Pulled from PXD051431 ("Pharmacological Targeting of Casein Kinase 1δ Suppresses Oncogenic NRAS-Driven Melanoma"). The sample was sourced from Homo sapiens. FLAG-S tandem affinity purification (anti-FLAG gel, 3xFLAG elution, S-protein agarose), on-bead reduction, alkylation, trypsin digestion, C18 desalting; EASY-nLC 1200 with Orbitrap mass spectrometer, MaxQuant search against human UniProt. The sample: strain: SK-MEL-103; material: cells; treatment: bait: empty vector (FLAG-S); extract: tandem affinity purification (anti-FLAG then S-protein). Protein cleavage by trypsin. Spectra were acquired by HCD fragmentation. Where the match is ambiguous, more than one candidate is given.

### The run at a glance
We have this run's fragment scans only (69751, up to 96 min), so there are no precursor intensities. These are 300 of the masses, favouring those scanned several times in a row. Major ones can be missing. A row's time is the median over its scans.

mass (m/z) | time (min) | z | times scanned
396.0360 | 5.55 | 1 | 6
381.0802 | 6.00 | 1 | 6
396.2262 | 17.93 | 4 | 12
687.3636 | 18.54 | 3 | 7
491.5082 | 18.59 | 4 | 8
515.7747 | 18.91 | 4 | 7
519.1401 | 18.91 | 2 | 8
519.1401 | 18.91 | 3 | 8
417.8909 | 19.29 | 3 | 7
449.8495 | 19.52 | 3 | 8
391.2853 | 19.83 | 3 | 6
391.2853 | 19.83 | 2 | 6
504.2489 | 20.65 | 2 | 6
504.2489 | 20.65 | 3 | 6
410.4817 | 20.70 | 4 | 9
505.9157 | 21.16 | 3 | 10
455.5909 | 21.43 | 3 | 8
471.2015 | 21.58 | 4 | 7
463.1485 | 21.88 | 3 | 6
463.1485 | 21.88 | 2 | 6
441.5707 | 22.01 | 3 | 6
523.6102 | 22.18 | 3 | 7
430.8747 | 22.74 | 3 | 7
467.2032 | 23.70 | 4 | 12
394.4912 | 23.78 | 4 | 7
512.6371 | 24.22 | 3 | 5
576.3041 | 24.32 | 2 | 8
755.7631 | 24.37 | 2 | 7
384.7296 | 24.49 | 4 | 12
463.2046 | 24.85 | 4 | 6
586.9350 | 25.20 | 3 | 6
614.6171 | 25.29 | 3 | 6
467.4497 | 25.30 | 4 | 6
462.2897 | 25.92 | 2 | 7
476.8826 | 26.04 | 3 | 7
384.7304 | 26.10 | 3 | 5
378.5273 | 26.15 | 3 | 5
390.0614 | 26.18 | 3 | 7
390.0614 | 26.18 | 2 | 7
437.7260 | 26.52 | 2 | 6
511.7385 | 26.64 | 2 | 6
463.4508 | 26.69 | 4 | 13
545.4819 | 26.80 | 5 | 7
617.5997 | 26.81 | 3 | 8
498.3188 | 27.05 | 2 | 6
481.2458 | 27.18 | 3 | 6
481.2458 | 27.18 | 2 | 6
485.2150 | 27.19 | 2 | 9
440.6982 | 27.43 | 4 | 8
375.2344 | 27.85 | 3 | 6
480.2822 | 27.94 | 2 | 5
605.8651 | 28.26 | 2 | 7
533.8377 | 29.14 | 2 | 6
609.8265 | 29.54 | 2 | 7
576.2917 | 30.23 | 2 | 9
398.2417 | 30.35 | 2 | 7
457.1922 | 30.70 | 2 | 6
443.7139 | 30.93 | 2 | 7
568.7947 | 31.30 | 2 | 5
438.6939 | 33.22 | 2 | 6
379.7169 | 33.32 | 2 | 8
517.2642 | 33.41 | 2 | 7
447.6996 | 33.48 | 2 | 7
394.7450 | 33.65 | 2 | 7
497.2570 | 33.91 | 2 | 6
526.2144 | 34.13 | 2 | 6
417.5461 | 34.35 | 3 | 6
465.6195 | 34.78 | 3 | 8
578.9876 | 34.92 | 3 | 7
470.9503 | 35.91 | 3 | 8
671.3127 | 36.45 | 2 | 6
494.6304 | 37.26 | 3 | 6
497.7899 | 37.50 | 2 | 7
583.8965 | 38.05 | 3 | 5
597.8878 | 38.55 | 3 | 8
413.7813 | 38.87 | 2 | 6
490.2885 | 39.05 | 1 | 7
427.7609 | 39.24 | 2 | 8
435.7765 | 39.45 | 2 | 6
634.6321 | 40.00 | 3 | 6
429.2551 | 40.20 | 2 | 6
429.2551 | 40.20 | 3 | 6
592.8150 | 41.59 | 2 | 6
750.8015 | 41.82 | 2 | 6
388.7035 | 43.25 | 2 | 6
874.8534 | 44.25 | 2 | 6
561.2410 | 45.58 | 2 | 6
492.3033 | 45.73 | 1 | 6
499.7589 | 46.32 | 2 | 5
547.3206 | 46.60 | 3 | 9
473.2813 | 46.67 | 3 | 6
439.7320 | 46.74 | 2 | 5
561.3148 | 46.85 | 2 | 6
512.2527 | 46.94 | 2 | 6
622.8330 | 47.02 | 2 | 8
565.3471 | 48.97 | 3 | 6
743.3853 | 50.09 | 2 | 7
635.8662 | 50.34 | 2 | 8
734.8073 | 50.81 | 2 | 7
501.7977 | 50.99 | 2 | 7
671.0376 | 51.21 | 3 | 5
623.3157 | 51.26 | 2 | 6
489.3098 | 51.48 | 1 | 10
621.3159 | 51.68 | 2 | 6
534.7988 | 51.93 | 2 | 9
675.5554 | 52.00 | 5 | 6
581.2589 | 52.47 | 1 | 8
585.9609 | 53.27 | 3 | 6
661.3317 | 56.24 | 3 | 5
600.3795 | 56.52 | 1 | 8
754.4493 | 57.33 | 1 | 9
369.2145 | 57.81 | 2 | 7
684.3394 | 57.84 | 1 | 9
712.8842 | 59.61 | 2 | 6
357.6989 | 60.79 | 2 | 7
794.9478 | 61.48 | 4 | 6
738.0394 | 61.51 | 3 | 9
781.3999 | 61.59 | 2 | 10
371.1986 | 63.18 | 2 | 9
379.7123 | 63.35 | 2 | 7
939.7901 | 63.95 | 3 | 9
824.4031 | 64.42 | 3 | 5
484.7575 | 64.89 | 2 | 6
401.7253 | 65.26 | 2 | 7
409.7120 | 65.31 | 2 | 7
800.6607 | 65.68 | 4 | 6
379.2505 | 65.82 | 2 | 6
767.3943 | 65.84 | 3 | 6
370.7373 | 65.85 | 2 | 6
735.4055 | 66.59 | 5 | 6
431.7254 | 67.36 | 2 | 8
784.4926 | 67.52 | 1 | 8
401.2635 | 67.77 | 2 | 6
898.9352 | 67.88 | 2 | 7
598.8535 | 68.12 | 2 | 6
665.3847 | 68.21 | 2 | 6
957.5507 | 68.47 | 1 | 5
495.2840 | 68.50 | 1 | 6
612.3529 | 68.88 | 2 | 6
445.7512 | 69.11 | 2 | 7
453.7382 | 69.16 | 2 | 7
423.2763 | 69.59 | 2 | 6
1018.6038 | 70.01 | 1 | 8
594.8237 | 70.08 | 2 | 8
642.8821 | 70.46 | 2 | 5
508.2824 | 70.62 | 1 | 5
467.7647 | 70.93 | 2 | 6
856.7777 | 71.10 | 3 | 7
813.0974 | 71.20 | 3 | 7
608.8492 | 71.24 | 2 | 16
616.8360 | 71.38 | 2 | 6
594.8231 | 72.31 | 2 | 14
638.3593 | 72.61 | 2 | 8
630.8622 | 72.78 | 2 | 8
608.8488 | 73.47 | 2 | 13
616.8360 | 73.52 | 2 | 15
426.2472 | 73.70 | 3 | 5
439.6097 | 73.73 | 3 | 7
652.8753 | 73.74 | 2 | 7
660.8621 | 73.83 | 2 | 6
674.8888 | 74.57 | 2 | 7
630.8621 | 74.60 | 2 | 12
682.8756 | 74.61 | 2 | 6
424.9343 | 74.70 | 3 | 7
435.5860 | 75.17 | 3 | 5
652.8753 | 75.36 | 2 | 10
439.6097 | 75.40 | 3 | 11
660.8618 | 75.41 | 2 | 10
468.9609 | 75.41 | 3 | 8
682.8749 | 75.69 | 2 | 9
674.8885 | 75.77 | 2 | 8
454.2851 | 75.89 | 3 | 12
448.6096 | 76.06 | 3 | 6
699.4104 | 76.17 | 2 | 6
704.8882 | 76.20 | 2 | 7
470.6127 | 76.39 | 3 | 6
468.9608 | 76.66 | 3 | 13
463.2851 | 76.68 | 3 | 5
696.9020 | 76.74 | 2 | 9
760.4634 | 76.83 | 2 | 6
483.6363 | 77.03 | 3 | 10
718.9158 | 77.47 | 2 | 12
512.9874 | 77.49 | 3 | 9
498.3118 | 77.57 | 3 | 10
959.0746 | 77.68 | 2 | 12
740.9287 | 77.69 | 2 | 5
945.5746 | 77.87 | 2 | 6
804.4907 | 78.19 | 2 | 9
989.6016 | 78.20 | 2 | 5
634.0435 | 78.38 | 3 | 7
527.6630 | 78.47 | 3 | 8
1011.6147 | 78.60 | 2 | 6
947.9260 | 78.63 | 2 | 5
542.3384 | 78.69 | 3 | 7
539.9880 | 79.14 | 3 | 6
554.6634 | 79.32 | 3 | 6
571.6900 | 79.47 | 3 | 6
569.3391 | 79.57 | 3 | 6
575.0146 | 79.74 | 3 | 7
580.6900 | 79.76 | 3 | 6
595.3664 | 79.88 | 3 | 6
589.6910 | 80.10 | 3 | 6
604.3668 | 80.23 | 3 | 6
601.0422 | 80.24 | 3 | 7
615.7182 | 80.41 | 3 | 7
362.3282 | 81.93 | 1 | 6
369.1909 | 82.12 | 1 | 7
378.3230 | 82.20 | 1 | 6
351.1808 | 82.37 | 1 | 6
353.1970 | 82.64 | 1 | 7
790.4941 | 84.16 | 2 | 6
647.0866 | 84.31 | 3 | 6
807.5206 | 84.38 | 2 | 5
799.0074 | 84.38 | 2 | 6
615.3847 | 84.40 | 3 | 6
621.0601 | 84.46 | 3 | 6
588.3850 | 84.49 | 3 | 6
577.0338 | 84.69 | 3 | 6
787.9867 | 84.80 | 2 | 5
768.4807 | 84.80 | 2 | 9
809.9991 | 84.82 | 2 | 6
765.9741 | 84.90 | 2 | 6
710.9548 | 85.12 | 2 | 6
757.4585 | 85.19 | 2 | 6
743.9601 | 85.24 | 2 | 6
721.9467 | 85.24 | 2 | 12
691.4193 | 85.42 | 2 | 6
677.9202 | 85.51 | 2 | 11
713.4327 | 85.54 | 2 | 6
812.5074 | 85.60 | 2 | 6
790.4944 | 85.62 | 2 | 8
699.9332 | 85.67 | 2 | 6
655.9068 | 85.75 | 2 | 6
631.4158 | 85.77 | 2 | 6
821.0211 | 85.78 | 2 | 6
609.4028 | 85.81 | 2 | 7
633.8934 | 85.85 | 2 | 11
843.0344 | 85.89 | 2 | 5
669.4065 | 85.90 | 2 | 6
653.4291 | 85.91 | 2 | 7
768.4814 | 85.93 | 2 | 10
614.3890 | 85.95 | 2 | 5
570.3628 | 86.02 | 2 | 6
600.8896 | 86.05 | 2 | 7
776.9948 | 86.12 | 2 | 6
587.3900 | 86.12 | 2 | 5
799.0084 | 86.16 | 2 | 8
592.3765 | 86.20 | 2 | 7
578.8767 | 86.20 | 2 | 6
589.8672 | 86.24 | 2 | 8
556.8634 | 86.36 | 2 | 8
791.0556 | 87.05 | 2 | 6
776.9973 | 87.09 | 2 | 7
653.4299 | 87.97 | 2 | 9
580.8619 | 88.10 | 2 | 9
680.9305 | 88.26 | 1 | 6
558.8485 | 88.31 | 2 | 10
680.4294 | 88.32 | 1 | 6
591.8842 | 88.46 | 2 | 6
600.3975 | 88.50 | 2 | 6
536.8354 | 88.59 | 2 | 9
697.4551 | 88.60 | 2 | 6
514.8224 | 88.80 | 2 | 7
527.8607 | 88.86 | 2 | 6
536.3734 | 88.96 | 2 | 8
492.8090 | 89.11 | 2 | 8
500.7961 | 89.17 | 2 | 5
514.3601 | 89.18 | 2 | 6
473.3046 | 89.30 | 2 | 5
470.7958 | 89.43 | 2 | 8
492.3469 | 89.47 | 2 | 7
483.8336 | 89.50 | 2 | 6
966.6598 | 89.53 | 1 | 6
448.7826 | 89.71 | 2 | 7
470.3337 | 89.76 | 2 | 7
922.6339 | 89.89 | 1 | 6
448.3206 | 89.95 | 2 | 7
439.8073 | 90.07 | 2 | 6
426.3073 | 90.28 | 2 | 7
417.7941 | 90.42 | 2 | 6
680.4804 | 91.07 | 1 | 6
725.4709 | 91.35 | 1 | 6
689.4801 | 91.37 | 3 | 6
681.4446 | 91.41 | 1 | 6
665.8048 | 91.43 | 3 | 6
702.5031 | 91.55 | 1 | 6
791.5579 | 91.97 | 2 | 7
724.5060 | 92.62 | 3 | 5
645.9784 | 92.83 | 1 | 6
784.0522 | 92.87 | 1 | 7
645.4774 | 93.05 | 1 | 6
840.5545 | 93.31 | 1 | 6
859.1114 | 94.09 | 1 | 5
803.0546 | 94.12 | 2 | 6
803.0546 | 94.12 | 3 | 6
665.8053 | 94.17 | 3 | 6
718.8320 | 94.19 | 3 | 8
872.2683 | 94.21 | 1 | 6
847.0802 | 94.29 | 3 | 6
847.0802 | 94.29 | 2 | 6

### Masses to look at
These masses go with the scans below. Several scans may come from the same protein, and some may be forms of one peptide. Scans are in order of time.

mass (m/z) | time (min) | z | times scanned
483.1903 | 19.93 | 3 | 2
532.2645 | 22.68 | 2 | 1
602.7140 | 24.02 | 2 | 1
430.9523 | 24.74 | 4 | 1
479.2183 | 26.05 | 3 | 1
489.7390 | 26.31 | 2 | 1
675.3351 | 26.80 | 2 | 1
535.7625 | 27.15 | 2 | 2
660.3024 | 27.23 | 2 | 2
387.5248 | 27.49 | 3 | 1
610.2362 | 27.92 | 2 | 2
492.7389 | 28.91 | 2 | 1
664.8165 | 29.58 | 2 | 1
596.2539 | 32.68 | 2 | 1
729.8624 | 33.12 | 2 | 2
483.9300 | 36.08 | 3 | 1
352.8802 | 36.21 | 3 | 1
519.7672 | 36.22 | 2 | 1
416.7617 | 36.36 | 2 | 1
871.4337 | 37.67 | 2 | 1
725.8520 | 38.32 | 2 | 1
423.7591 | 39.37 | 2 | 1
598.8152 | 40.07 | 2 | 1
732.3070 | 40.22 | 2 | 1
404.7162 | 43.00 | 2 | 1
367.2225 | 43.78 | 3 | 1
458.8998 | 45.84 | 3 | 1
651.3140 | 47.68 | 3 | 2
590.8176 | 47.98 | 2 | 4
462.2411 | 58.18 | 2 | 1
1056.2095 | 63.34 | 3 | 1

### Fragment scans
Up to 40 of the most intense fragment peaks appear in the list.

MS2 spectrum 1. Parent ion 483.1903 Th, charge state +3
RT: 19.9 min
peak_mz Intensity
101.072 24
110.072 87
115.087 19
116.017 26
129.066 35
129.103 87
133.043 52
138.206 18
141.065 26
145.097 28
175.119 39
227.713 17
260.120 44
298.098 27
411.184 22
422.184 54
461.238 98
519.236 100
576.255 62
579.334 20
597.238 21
Interpretation: LC(cam)HEGDC(cam)GPC(cam)SR
Estimated probability: 99%
Competing matches: none found
From: Transcriptional repressor NF-X1 (NFX1, Q12986)
Peaks accounted for:
* 175.119 = y1
* 422.184 = y3
* 519.236 = y4
* 260.120 = y4^2
* 576.255 = y5
* 411.184 = b3
* 597.238 = b5
* 298.098 = int. C(cam)H
* 110.072 = H immonium
* 133.043 = C(cam) immonium

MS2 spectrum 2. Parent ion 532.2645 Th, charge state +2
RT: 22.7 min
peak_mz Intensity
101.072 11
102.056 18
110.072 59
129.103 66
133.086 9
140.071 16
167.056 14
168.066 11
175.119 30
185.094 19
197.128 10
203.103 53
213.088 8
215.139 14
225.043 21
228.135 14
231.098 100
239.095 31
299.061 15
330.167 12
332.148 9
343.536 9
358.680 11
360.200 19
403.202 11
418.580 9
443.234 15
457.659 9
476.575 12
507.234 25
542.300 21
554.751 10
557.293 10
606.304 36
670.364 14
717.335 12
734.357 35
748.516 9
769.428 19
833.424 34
Interpretation: TEVQVM(ox)GGAR
Estimated probability: 99%
Competing matches: none found
From: G-protein coupled receptor-associated sorting protein 2 (GPRASP2, Q96D09)
Peaks accounted for:
* 175.119 = y1
* 360.200 = y4
* 507.234 = y5
* 606.304 = y6
* 734.357 = y7
* 833.424 = y8
* 231.098 = b2
* 330.167 = b3
* 557.293 = b5
* 443.234 = y5-CH4SO
* 670.364 = y7-CH4SO
* 717.335 = y7-NH3
* 769.428 = y8-CH4SO
* 213.088 = b2-H2O
* 203.103 = a2
* 228.135 = int. VQ
* 101.072 = Q immonium
* 102.056 = E immonium

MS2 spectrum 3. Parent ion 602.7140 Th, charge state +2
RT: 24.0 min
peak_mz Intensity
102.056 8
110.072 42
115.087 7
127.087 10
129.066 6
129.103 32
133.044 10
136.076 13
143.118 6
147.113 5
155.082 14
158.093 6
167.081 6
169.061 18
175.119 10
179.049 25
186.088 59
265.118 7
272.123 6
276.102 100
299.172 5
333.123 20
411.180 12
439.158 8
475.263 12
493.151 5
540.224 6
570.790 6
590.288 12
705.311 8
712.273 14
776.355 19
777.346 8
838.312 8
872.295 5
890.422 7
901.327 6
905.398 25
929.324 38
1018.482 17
Against scan 1, the neutral mass is about 243.14 Da lighter. The peaks in common include that scan's b3. Shifted by that mass: that scan's y3 to 179.049 (y1 here), y4 to 276.102 (y2 here), y5 to 333.123 (y3 here).
Interpretation: LC(cam)HEGDC(cam)GPC(cam)
Estimated probability: 99%
Competing matches: none found
From: Transcriptional repressor NF-X1 (NFX1, Q12986)
Peaks accounted for:
* 179.049 = y1
* 276.102 = y2
* 333.123 = y3
* 493.151 = y4
* 411.180 = b3
* 540.224 = b4
* 712.273 = b6
* 872.295 = b7
* 929.324 = b8
* 901.327 = a8
* 127.087 = int. GP-CO
* 155.082 = int. GP
* 439.158 = int. HEGD
* 102.056 = E immonium
* 110.072 = H immonium
* 133.044 = C(cam) immonium

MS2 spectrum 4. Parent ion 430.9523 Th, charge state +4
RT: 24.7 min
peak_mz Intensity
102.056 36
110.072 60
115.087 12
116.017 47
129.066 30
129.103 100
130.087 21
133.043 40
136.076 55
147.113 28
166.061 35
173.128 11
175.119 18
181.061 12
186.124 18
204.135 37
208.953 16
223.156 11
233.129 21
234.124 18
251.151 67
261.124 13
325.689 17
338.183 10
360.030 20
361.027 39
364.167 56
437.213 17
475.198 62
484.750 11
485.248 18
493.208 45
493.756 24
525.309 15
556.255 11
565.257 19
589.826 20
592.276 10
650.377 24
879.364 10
Interpretation: IHSGEKPYGC(cam)VEC(cam)GK
Estimated probability: 99%
Competing matches: none found
From: Zinc finger protein 24 (ZNF24, P17028)
Peaks accounted for:
* 147.113 = y1
* 204.135 = y2
* 364.167 = y3
* 493.208 = y4
* 592.276 = y5
* 251.151 = b2
* 338.183 = b3
* 485.248 = b9^2
* 565.257 = b10^2
* 129.103 = y1-H2O
* 130.087 = y1-NH3
* 186.124 = y2-H2O
* 475.198 = y4-H2O
* 556.255 = b10-H2O^2
* 223.156 = a2
* 233.129 = int. PY-CO
* 261.124 = int. PY
* 102.056 = E immonium
* 110.072 = H immonium
* 133.043 = C(cam) immonium
* 136.076 = Y immonium

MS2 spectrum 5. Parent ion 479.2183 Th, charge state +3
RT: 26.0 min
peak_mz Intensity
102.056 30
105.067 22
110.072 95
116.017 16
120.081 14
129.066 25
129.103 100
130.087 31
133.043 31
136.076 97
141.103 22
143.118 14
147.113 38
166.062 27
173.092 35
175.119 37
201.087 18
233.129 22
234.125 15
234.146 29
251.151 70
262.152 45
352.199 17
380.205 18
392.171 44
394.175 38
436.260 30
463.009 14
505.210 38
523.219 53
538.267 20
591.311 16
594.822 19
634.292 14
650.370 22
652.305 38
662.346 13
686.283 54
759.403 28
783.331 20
Interpretation: IHTGENPYEC(cam)SK at M+1
Estimated probability: 99%
Competing matches: none found
From: Zinc finger protein 391 (ZNF391, Q9UJN7)
Peaks accounted for:
* 147.113 = y1
* 234.146 = y2
* 394.175 = y3
* 523.219 = y4
* 686.283 = y5
* 783.331 = y6
* 392.171 = y6^2
* 251.151 = b2
* 352.199 = b3
* 538.267 = b5
* 652.305 = b6
* 129.103 = y1-H2O
* 130.087 = y1-NH3
* 505.210 = y4-H2O
* 634.292 = b6-H2O
* 102.056 = E immonium
* 110.072 = H immonium
* 133.043 = C(cam) immonium
* 136.076 = Y immonium

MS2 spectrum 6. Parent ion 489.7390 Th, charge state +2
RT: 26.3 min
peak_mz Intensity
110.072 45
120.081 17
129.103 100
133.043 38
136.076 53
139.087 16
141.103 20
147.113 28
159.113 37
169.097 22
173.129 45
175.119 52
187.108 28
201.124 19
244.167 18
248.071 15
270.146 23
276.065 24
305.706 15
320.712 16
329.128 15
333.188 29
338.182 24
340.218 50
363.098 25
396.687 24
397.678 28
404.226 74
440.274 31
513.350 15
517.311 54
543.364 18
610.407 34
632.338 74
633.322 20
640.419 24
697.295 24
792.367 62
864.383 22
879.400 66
Interpretation: VSC(cam)DIAASR
Estimated probability: 99%
Competing matches: none found
From: Neurogenic locus notch homolog protein 2 (NOTCH2, Q04721)
Peaks accounted for:
* 175.119 = y1
* 333.188 = y3
* 404.226 = y4
* 517.311 = y5
* 632.338 = y6
* 792.367 = y7
* 396.687 = y7^2
* 879.400 = y8
* 187.108 = b2
* 169.097 = b2-H2O
* 329.128 = b3-H2O
* 159.113 = a2
* 363.098 = int. SC(cam)D
* 133.043 = C(cam) immonium

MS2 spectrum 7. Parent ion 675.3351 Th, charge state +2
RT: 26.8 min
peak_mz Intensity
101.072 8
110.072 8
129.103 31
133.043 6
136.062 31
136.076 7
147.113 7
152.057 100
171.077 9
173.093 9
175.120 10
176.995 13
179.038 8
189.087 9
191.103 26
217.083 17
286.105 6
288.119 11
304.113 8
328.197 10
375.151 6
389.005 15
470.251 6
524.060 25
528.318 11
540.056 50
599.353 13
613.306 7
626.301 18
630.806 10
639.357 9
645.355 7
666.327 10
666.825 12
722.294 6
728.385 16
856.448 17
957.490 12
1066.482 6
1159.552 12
Interpretation: KAQSLAEQTSDTA
Estimated probability: 99%
Competing matches: none found
From: Transcriptional repressor NF-X1 (NFX1, Q12986)
Peaks accounted for:
* 191.103 = y2
* 328.197 = b3
* 528.318 = b5
* 599.353 = b6
* 728.385 = b7
* 856.448 = b8
* 957.490 = b9
* 1159.552 = b11
* 630.806 = b12^2
* 173.093 = y2-H2O
* 288.119 = y3-H2O
* 375.151 = y4-H2O
* 470.251 = b9-H2O^2
* 666.327 = parent-H2O^2
* 666.825 = parent-NH3^2
* 286.105 = int. TSD-H2O
* 304.113 = int. TSD
* 101.072 = Q immonium

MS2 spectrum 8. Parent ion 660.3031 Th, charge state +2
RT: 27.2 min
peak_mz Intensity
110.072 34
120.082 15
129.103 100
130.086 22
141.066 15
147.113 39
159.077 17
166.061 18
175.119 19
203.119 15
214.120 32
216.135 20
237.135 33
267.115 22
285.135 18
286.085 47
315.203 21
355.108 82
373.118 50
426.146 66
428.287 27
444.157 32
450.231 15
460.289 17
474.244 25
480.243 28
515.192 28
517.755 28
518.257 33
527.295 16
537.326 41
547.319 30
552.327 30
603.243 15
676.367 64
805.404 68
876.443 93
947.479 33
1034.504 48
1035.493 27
Interpretation: C(pyrocam)AASAAEESGAGKK
Estimated probability: 70%
Competing matches: none found
From: SH2 domain-containing adapter protein B (SHB, Q15464), if the peptide is right
Peaks accounted for:
* 147.113 = y1
* 460.289 = y5
* 547.319 = y6
* 676.367 = y7
* 805.404 = y8
* 876.443 = y9
* 947.479 = y10
* 474.244 = y10^2
* 1034.504 = y11
* 517.755 = y11^2
* 286.085 = b3
* 373.118 = b4
* 444.157 = b5
* 515.192 = b6
* 129.103 = y1-H2O
* 130.086 = y1-NH3
* 315.203 = y3-NH3
* 355.108 = b4-H2O
* 426.146 = b5-H2O
* 141.066 = int. AS-H2O
* 159.077 = int. AS
* 518.257 = y11^2 iso1

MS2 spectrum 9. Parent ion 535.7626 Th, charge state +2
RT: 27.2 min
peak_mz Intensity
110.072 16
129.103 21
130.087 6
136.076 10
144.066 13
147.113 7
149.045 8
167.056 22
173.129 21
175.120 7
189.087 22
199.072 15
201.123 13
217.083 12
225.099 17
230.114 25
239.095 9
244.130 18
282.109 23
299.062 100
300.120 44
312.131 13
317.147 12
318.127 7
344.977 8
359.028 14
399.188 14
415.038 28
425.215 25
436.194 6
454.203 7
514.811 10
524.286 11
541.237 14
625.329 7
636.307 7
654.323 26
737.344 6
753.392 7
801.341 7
Interpretation: unknown

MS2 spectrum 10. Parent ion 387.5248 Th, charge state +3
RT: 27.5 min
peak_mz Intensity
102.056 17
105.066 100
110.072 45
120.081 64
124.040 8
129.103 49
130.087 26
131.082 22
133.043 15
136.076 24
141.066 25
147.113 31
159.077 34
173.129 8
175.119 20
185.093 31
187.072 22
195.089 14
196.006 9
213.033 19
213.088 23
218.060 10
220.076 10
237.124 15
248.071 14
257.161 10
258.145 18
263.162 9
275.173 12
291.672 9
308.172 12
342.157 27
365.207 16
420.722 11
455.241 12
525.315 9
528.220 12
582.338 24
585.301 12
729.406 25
Interpretation: (+26)-DAVTYTEHAK
Estimated probability: 30%
Competing matches: none found
From: Histone H4 (H4C1, P62805), if the peptide is right
Peaks accounted for:
* 147.113 = y1
* 585.301 = y5
* 213.088 = b2
* 129.103 = y1-H2O
* 130.087 = y1-NH3
* 185.093 = a2
* 102.056 = E immonium
* 110.072 = H immonium
* 136.076 = Y immonium

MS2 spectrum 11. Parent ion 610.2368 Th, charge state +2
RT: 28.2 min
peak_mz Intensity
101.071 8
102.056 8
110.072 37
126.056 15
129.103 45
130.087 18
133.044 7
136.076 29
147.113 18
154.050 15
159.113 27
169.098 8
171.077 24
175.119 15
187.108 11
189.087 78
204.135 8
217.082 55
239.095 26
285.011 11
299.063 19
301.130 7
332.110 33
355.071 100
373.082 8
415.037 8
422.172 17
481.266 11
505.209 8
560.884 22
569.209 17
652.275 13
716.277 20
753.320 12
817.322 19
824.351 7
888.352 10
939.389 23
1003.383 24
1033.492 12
Interpretation: SEDATFM(ox)C(cam)DK
Estimated probability: 99%
Competing matches: none found
From: Transcriptional repressor NF-X1 (NFX1, Q12986)
Peaks accounted for:
* 147.113 = y1
* 422.172 = y3
* 569.209 = y4
* 716.277 = y5
* 817.322 = y6
* 1003.383 = y8
* 217.082 = b2
* 332.110 = b3
* 129.103 = y1-H2O
* 130.087 = y1-NH3
* 505.209 = y4-CH4SO
* 652.275 = y5-CH4SO
* 753.320 = y6-CH4SO
* 939.389 = y8-CH4SO
* 189.087 = a2
* 102.056 = E immonium
* 133.044 = C(cam) immonium

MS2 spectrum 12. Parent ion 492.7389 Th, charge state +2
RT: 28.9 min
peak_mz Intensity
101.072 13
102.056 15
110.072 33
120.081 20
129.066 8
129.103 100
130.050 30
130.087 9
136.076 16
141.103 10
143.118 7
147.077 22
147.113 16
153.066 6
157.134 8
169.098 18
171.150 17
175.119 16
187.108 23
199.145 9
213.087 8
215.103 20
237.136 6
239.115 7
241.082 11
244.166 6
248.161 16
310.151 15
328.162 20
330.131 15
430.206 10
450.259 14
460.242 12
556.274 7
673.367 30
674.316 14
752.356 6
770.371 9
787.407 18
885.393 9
Interpretation: VDDEGPQPK
Estimated probability: 99%
Competing matches: none found
From: Neurogenic locus notch homolog protein 2 (NOTCH2, Q04721)
Peaks accounted for:
* 147.113 = y1
* 244.166 = y2
* 770.371 = y7
* 885.393 = y8
* 215.103 = b2
* 330.131 = b3
* 129.103 = y1-H2O
* 130.087 = y1-NH3
* 752.356 = y7-H2O
* 187.108 = a2
* 101.072 = Q immonium
* 102.056 = E immonium

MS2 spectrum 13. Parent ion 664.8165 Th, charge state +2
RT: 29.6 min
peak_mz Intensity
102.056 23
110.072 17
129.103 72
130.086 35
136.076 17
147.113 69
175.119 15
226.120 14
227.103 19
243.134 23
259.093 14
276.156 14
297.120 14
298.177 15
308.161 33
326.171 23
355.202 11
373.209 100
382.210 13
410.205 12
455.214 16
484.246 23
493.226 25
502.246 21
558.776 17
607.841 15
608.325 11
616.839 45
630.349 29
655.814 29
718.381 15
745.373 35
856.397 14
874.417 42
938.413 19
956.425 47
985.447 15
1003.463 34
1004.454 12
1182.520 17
Interpretation: (pyro)-QTIEEDKEPEK
Estimated probability: 99%
Competing matches: none found
From: Protein PALS1 (PALS1, Q8N3R9)
Peaks accounted for:
* 147.113 = y1
* 276.156 = y2
* 373.209 = y3
* 630.349 = y5
* 745.373 = y6
* 874.417 = y7
* 1003.463 = y8
* 558.776 = y9^2
* 326.171 = b3
* 455.214 = b4
* 956.425 = b8
* 1182.520 = b10
* 129.103 = y1-H2O
* 130.086 = y1-NH3
* 355.202 = y3-H2O
* 484.246 = y4-H2O
* 985.447 = y8-H2O
* 493.226 = y8-H2O^2
* 308.161 = b3-H2O
* 938.413 = b8-H2O
* 298.177 = a3
* 655.814 = parent-H2O^2
* 227.103 = int. EP
* 243.134 = int. IE
* 259.093 = int. EE
* 102.056 = E immonium

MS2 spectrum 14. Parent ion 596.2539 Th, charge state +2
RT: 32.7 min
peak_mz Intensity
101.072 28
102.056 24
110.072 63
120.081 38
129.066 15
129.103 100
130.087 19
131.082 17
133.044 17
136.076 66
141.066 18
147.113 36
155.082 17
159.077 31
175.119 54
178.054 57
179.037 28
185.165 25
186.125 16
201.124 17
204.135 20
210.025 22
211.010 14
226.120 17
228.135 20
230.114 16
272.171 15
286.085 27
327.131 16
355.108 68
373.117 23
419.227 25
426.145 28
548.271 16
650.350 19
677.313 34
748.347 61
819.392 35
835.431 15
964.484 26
Interpretation: C(pyrocam)AASAAEESGAGK
Estimated probability: 70%
Competing matches: none found
From: SH2 domain-containing adapter protein B (SHB, Q15464), if the peptide is right
Peaks accounted for:
* 147.113 = y1
* 204.135 = y2
* 419.227 = y5
* 548.271 = y6
* 677.313 = y7
* 748.347 = y8
* 819.392 = y9
* 286.085 = b3
* 373.117 = b4
* 129.103 = y1-H2O
* 130.087 = y1-NH3
* 186.125 = y2-H2O
* 355.108 = b4-H2O
* 426.145 = b5-H2O
* 230.114 = int. AAS
* 102.056 = E immonium

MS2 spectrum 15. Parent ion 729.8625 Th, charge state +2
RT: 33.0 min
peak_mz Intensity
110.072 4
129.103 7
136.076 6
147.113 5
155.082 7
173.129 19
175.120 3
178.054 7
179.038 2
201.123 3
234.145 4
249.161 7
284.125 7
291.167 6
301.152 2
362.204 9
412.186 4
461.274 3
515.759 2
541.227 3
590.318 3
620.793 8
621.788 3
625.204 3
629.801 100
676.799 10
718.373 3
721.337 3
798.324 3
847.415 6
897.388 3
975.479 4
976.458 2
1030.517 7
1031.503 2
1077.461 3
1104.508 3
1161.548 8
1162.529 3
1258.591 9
Interpretation: SLPGEQEQEVAGSK
Estimated probability: 99%
Competing matches: none found
From: Neurogenic locus notch homolog protein 2 (NOTCH2, Q04721)
Peaks accounted for:
* 147.113 = y1
* 234.145 = y2
* 291.167 = y3
* 362.204 = y4
* 461.274 = y5
* 590.318 = y6
* 718.373 = y7
* 847.415 = y8
* 975.479 = y9
* 1104.508 = y10
* 1161.548 = y11
* 1258.591 = y12
* 629.801 = y12^2
* 201.123 = b2
* 129.103 = y1-H2O
* 620.793 = y12-H2O^2
* 173.129 = a2
* 721.337 = parent-NH3^2
* 155.082 = int. PG
* 284.125 = int. PGE
* 412.186 = int. PGEQ
* 541.227 = int. PGEQE

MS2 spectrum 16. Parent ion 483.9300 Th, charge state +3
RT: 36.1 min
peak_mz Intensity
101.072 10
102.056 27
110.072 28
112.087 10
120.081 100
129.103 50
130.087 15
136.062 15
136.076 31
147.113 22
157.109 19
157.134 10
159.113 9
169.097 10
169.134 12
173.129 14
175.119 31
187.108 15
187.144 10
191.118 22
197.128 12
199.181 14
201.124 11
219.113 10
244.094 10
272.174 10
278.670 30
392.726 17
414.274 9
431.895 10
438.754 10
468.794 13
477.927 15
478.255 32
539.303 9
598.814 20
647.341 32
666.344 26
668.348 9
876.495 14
Interpretation: RPPWEVEGARPR
Estimated probability: 99%
Competing matches: none found
From: Transcriptional repressor NF-X1 (NFX1, Q12986)
Peaks accounted for:
* 175.119 = y1
* 272.174 = y2
* 278.670 = y5^2
* 392.726 = y7^2
* 598.814 = y10^2
* 647.341 = y11^2
* 431.895 = y11^3
* 666.344 = b5
* 157.109 = y1-H2O
* 539.303 = y5-NH3
* 668.348 = y6-NH3
* 477.927 = parent-H2O^3
* 478.255 = parent-NH3^3
* 102.056 = E immonium
* 112.087 = R-NH3 immonium

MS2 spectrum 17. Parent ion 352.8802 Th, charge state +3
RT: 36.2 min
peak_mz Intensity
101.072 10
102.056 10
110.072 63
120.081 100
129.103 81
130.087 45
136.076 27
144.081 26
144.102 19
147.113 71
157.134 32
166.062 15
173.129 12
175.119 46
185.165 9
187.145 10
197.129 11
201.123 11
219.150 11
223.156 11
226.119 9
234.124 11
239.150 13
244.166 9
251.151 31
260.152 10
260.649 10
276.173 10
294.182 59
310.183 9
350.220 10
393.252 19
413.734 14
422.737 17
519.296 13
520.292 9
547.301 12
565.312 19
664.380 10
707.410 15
Interpretation: VLHTNVVFK
Estimated probability: 99%
Competing matches: none found
From: Neurogenic locus notch homolog protein 1 (NOTCH1, P46531)
Peaks accounted for:
* 147.113 = y1
* 294.182 = y2
* 393.252 = y3
* 197.129 = y3^2
* 707.410 = y6
* 422.737 = y7^2
* 350.220 = b3
* 565.312 = b5
* 664.380 = b6
* 129.103 = y1-H2O
* 130.087 = y1-NH3
* 276.173 = y2-H2O
* 413.734 = y7-H2O^2
* 547.301 = b5-H2O
* 185.165 = a2
* 223.156 = int. LH-CO
* 251.151 = int. LH
* 110.072 = H immonium
* 120.081 = F immonium

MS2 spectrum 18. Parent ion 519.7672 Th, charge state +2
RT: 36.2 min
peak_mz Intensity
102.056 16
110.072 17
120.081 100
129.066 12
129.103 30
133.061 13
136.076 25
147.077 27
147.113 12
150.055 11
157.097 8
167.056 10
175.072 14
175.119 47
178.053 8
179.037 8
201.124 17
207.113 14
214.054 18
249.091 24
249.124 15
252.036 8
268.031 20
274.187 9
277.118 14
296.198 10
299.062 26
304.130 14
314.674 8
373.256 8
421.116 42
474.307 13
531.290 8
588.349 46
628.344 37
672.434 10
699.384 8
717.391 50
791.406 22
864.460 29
Interpretation: SSFENTVVR
Estimated probability: 99%
Competing matches: none found
From: Zinc finger protein 391 (ZNF391, Q9UJN7)
Peaks accounted for:
* 175.119 = y1
* 274.187 = y2
* 373.256 = y3
* 474.307 = y4
* 588.349 = y5
* 717.391 = y6
* 864.460 = y7
* 175.072 = b2
* 699.384 = y6-H2O
* 304.130 = b3-H2O
* 147.077 = a2
* 201.124 = int. TV
* 249.124 = int. FE-CO
* 277.118 = int. FE
* 102.056 = E immonium
* 120.081 = F immonium

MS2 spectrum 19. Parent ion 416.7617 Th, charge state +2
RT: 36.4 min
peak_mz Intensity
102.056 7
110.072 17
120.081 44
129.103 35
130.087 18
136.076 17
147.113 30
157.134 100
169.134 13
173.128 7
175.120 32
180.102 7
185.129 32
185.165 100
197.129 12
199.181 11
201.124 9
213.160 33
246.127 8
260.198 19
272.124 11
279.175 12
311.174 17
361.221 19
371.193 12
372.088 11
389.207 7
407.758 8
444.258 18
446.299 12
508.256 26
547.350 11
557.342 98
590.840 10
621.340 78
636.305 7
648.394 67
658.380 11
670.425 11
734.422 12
Interpretation: ALTTSVLK
Estimated probability: 99%
Competing matches: none found
From: CD81 antigen (CD81, P60033)
Peaks accounted for:
* 147.113 = y1
* 260.198 = y2
* 446.299 = y4
* 547.350 = y5
* 648.394 = y6
* 185.129 = b2
* 129.103 = y1-H2O
* 130.087 = y1-NH3
* 157.134 = a2
* 407.758 = parent-H2O^2
* 389.207 = int. TTSV

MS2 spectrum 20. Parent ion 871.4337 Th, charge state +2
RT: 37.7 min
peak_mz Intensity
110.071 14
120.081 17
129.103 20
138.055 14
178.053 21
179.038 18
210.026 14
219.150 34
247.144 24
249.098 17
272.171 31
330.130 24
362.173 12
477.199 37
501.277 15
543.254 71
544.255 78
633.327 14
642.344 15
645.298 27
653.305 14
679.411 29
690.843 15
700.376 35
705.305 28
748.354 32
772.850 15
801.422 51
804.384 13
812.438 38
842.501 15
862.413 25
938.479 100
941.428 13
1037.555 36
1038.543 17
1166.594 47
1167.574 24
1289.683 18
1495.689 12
Interpretation: FVDDVEVHTAQTQPR
Estimated probability: 99%
Competing matches: none found
Peaks accounted for:
* 272.171 = y2
* 501.277 = y4
* 700.376 = y6
* 801.422 = y7
* 938.479 = y8
* 1037.555 = y9
* 1166.594 = y10
* 633.327 = y11^2
* 690.843 = y12^2
* 1495.689 = y13
* 748.354 = y13^2
* 247.144 = b2
* 362.173 = b3
* 477.199 = b4
* 705.305 = b6
* 804.384 = b7
* 941.428 = b8
* 219.150 = a2
* 862.413 = parent-H2O^2
* 330.130 = int. VDD
* 110.071 = H immonium
* 120.081 = F immonium

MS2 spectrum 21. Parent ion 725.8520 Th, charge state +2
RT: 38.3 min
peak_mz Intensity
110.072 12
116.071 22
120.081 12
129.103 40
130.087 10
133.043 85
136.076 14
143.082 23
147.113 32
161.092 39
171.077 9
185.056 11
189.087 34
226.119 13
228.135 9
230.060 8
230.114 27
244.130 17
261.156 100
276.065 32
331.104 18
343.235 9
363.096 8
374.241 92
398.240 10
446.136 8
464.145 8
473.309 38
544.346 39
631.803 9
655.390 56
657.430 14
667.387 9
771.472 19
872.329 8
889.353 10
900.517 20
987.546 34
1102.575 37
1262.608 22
Interpretation: STC(cam)DSENLAVINK
Estimated probability: 99%
Competing matches: none found
From: Transcriptional repressor NF-X1 (NFX1, Q12986)
Peaks accounted for:
* 147.113 = y1
* 261.156 = y2
* 374.241 = y3
* 473.309 = y4
* 544.346 = y5
* 657.430 = y6
* 771.472 = y7
* 900.517 = y8
* 987.546 = y9
* 1102.575 = y10
* 1262.608 = y11
* 631.803 = y11^2
* 189.087 = b2
* 464.145 = b4
* 129.103 = y1-H2O
* 130.087 = y1-NH3
* 244.130 = y2-NH3
* 171.077 = b2-H2O
* 331.104 = b3-H2O
* 446.136 = b4-H2O
* 161.092 = a2
* 228.135 = int. NL
* 276.065 = int. C(cam)D
* 363.096 = int. C(cam)DS
* 398.240 = int. NLAV
* 133.043 = C(cam) immonium

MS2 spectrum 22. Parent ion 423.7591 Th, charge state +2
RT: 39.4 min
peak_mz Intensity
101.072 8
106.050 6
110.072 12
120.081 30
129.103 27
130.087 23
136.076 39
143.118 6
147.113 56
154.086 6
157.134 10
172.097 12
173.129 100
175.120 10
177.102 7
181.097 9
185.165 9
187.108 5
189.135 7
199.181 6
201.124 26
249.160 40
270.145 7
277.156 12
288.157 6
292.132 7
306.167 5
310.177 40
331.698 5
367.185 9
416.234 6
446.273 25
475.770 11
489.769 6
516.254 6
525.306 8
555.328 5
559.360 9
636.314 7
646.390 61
Interpretation: SLSLLASR
Estimated probability: 30%
Competing matches: TVSSLAIR (prob. 30%)
More than one peptide fits the precursor and some of the fragments.
Fragments explained for the leading candidate:
* 175.120 = y1
* 446.273 = y4
* 559.360 = y5
* 646.390 = y6
* 201.124 = b2
* 288.157 = b3
* 270.145 = b3-H2O
* 173.129 = a2

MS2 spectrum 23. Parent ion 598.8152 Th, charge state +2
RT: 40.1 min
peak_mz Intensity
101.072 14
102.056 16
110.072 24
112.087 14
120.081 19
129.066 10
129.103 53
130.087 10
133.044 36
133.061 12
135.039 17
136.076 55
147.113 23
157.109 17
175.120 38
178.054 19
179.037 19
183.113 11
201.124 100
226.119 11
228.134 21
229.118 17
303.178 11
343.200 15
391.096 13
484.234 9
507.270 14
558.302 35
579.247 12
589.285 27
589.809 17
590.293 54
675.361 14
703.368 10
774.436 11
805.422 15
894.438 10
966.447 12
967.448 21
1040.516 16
Interpretation: RPPWEVEGAR
Estimated probability: 55%
Competing matches: none found
From: Transcriptional repressor NF-X1 (NFX1, Q12986), if the peptide is right
Peaks accounted for:
* 175.120 = y1
* 303.178 = y3
* 1040.516 = y9
* 894.438 = b7
* 157.109 = y1-H2O
* 589.809 = parent-H2O^2
* 590.293 = parent-NH3^2
* 102.056 = E immonium
* 112.087 = R-NH3 immonium

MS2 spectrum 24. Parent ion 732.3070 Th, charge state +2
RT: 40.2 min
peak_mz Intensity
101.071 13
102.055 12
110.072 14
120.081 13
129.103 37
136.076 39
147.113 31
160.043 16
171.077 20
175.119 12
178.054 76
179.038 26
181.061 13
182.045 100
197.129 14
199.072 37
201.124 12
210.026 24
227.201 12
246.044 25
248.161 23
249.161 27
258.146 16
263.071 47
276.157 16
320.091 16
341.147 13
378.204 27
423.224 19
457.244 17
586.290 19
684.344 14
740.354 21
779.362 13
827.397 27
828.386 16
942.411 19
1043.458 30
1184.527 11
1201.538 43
Interpretation: DM(ox)GTTDSGPYFEK
Estimated probability: 99%
Competing matches: none found
From: Trinucleotide repeat-containing gene 6B protein (TNRC6B, Q9UPQ9)
Peaks accounted for:
* 147.113 = y1
* 276.157 = y2
* 423.224 = y3
* 586.290 = y4
* 740.354 = y6
* 827.397 = y7
* 942.411 = y8
* 1043.458 = y9
* 1201.538 = y11
* 263.071 = b2
* 320.091 = b3
* 129.103 = y1-H2O
* 258.146 = y2-H2O
* 1184.527 = y11-NH3
* 199.072 = b2-CH4SO
* 102.055 = E immonium
* 120.081 = F immonium
* 136.076 = Y immonium

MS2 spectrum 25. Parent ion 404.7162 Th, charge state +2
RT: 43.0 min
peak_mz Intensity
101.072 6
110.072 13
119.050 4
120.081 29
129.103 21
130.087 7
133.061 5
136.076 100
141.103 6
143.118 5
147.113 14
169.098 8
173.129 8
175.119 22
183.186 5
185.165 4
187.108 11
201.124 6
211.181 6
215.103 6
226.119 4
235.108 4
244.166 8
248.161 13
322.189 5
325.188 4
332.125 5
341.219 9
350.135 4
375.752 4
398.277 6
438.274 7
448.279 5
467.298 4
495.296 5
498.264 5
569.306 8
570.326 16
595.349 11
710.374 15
Interpretation: KGVLDGYG
Estimated probability: 45%
Competing matches: none found
From: Transcriptional repressor NF-X1 (NFX1, Q12986), if the peptide is right
Peaks accounted for:
* 398.277 = b4
* 570.326 = b6
* 169.098 = b2-NH3
* 495.296 = b5-H2O
* 136.076 = Y immonium

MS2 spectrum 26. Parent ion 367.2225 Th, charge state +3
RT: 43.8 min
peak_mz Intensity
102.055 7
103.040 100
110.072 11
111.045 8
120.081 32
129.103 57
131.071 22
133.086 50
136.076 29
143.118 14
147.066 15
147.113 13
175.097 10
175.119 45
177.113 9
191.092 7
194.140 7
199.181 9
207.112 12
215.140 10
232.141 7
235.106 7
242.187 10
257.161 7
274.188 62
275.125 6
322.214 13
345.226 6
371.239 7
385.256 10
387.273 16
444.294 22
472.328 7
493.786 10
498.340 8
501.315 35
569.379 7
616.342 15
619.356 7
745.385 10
Interpretation: LKLEN(deam)GGLVR
Estimated probability: 99%
Competing matches: none found
From: ORC ubiquitin ligase 1 (OBI1, Q5W0B1)
Peaks accounted for:
* 175.119 = y1
* 274.188 = y2
* 387.273 = y3
* 194.140 = y3^2
* 444.294 = y4
* 501.315 = y5
* 616.342 = y6
* 745.385 = y7
* 493.786 = y9^2
* 242.187 = b2
* 257.161 = y2-NH3
* 102.055 = E immonium

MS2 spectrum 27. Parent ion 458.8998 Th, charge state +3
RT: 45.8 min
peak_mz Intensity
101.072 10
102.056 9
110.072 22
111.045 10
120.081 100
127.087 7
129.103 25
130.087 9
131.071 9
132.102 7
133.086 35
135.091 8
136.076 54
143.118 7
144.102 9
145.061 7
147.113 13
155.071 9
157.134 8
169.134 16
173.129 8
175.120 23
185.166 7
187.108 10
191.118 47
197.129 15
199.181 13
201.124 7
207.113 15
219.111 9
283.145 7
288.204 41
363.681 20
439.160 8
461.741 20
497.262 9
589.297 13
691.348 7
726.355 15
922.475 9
Interpretation: AFYAPVHADDLR
Estimated probability: 99%
Competing matches: none found
From: Solute carrier family 12 member 2 (SLC12A2, P55011)
Peaks accounted for:
* 175.120 = y1
* 288.204 = y2
* 589.297 = y5
* 726.355 = y6
* 363.681 = y6^2
* 922.475 = y8
* 461.741 = y8^2
* 497.262 = y9^2
* 219.111 = b2
* 191.118 = a2
* 169.134 = int. PV-CO
* 197.129 = int. PV
* 439.160 = int. HADD
* 110.072 = H immonium
* 120.081 = F immonium
* 136.076 = Y immonium

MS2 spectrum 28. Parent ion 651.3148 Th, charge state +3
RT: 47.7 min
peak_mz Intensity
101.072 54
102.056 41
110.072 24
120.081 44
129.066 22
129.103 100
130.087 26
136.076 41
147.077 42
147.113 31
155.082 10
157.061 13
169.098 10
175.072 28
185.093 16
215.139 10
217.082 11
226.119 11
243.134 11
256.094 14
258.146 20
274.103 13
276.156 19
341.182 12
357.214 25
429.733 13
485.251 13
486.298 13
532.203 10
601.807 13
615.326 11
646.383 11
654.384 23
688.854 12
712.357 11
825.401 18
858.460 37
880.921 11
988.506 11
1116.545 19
Interpretation: SSQGSEFLEEPDKLEEK
Estimated probability: 99%
Competing matches: none found
From: ORC ubiquitin ligase 1 (OBI1, Q5W0B1)
Peaks accounted for:
* 147.113 = y1
* 276.156 = y2
* 646.383 = y5
* 858.460 = y7
* 429.733 = y7^2
* 1116.545 = y9
* 688.854 = y11^2
* 825.401 = y14^2
* 175.072 = b2
* 129.103 = y1-H2O
* 130.087 = y1-NH3
* 258.146 = y2-H2O
* 485.251 = y8-H2O^2
* 880.921 = y15-NH3^2
* 157.061 = b2-H2O
* 147.077 = a2
* 215.139 = int. LE-CO
* 217.082 = int. SE
* 243.134 = int. LE
* 256.094 = int. GSE-H2O
* 274.103 = int. GSE
* 341.182 = int. PDK
* 357.214 = int. DKL
* 712.357 = int. PDKLEE
* 101.072 = Q immonium
* 102.056 = E immonium
* 120.081 = F immonium

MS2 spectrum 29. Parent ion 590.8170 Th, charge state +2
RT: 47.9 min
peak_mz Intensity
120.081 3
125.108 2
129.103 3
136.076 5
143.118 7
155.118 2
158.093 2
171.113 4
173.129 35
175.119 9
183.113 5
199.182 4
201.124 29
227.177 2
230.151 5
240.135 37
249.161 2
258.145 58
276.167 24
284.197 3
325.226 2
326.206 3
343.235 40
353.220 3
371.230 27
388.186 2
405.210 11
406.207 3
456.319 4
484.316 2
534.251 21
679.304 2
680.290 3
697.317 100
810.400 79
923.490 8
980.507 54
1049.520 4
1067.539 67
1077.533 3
Interpretation: ISGLIYEETR
Estimated probability: 99%
Competing matches: none found
From: Histone H4 (H4C1, P62805)
Peaks accounted for:
* 175.119 = y1
* 276.167 = y2
* 405.210 = y3
* 534.251 = y4
* 697.317 = y5
* 810.400 = y6
* 923.490 = y7
* 980.507 = y8
* 1067.539 = y9
* 201.124 = b2
* 258.145 = b3
* 371.230 = b4
* 484.316 = b5
* 158.093 = y1-NH3
* 388.186 = y3-NH3
* 679.304 = y5-H2O
* 680.290 = y5-NH3
* 1049.520 = y9-H2O
* 183.113 = b2-H2O
* 240.135 = b3-H2O
* 353.220 = b4-H2O
* 173.129 = a2
* 230.151 = a3
* 343.235 = a4
* 456.319 = a5
* 143.118 = int. GL-CO
* 171.113 = int. GL
* 199.182 = int. LI-CO
* 227.177 = int. LI
* 284.197 = int. GLI
* 136.076 = Y immonium

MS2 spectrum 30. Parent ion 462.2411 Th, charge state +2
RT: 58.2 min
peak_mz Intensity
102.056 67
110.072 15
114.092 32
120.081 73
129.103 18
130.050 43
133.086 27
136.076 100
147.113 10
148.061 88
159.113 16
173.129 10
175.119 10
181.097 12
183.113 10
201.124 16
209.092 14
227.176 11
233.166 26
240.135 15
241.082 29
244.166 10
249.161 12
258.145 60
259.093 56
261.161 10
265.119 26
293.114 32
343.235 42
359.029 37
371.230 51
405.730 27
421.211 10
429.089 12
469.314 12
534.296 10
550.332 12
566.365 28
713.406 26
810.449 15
Compared with scan 29, the neutral mass is about 257.15 Da lighter. Recurring here: scan 29's b2, b3 and b4. Moved by the same mass: scan 29's y3 to 148.061 (y1 here).
Interpretation: ISGLIYEE
Estimated probability: 98%
Competing matches: none found
From: Histone H4 (H4C1, P62805)
Peaks accounted for:
* 148.061 = y1
* 201.124 = b2
* 258.145 = b3
* 371.230 = b4
* 130.050 = y1-H2O
* 259.093 = y2-H2O
* 183.113 = b2-H2O
* 240.135 = b3-H2O
* 173.129 = a2
* 343.235 = a4
* 102.056 = E immonium
* 136.076 = Y immonium

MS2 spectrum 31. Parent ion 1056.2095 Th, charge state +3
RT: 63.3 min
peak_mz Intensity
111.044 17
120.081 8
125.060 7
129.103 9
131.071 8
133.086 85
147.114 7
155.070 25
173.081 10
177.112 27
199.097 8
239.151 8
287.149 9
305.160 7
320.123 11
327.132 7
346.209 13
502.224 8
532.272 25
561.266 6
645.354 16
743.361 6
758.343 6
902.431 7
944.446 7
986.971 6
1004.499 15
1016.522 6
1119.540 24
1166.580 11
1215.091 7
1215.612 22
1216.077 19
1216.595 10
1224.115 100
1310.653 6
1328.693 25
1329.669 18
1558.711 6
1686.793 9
Interpretation: unknown

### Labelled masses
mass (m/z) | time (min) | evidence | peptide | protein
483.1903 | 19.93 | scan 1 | LC(cam)HEGDC(cam)GPC(cam)SR | NFX1
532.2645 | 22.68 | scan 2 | TEVQVM(ox)GGAR | GPRASP2
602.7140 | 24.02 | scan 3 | LC(cam)HEGDC(cam)GPC(cam) | NFX1
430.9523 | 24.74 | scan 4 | IHSGEKPYGC(cam)VEC(cam)GK | ZNF24
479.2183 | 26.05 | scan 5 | IHTGENPYEC(cam)SK at M+1 | ZNF391
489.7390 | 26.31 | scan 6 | VSC(cam)DIAASR | NOTCH2
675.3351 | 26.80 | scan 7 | KAQSLAEQTSDTA | NFX1
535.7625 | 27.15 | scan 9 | no label | -
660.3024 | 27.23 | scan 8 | C(pyrocam)AASAAEESGAGKK (uncertain) | SHB, if the peptide is right
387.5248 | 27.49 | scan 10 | (+26)-DAVTYTEHAK (only a guess) | H4C1, if the peptide is right
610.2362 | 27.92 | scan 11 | SEDATFM(ox)C(cam)DK | NFX1
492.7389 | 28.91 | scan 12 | VDDEGPQPK | NOTCH2
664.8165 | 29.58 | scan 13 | (pyro)-QTIEEDKEPEK | PALS1
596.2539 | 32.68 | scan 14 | C(pyrocam)AASAAEESGAGK (uncertain) | SHB, if the peptide is right
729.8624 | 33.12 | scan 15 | SLPGEQEQEVAGSK | NOTCH2
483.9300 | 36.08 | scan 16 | RPPWEVEGARPR | NFX1
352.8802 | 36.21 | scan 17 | VLHTNVVFK | NOTCH1
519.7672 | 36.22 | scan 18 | SSFENTVVR | ZNF391
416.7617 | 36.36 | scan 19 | ALTTSVLK | CD81
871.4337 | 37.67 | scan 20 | FVDDVEVHTAQTQPR | -
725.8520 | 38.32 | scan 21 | STC(cam)DSENLAVINK | NFX1
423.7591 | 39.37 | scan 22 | SLSLLASR (only a guess) | -
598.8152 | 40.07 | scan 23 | RPPWEVEGAR (uncertain) | NFX1, if the peptide is right
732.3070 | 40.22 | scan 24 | DM(ox)GTTDSGPYFEK | TNRC6B
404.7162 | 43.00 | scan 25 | KGVLDGYG (only a guess) | NFX1, if the peptide is right
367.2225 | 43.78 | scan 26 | LKLEN(deam)GGLVR | OBI1
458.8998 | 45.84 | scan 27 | AFYAPVHADDLR | SLC12A2
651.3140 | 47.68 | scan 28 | SSQGSEFLEEPDKLEEK | OBI1
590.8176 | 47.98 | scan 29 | ISGLIYEETR | H4C1
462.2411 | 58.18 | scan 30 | ISGLIYEE | H4C1
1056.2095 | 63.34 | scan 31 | no label | -

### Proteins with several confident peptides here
- Scans 1, 3, 7, 11, 16 and 21: 6 peptides of Transcriptional repressor NF-X1 (NFX1, Q12986). These scans cover residues 120-132, 245-256, 293-305, 644-655 and 677-686 of its 1120 residues. Scans 23 and 25 may belong here too.
- Scans 5 and 18: 2 peptides of Zinc finger protein 391 (ZNF391, Q9UJN7). These scans cover residues 36-44 and 242-253 of its 358 residues.
- Scans 6, 12 and 15: 3 peptides of Neurogenic locus notch homolog protein 2 (NOTCH2, Q04721). These scans cover residues 1103-1111, 1609-1622 and 1759-1767 of its 2471 residues.
- Scans 26 and 28: 2 peptides of ORC ubiquitin ligase 1 (OBI1, Q5W0B1). These scans cover residues 188-197 and 570-586 of its 726 residues.
- Scans 29 and 30: 2 peptides of Histone H4 (H4C1, P62805). These scans cover residues 47-56 of its 103 residues. Scan 10 may belong here too.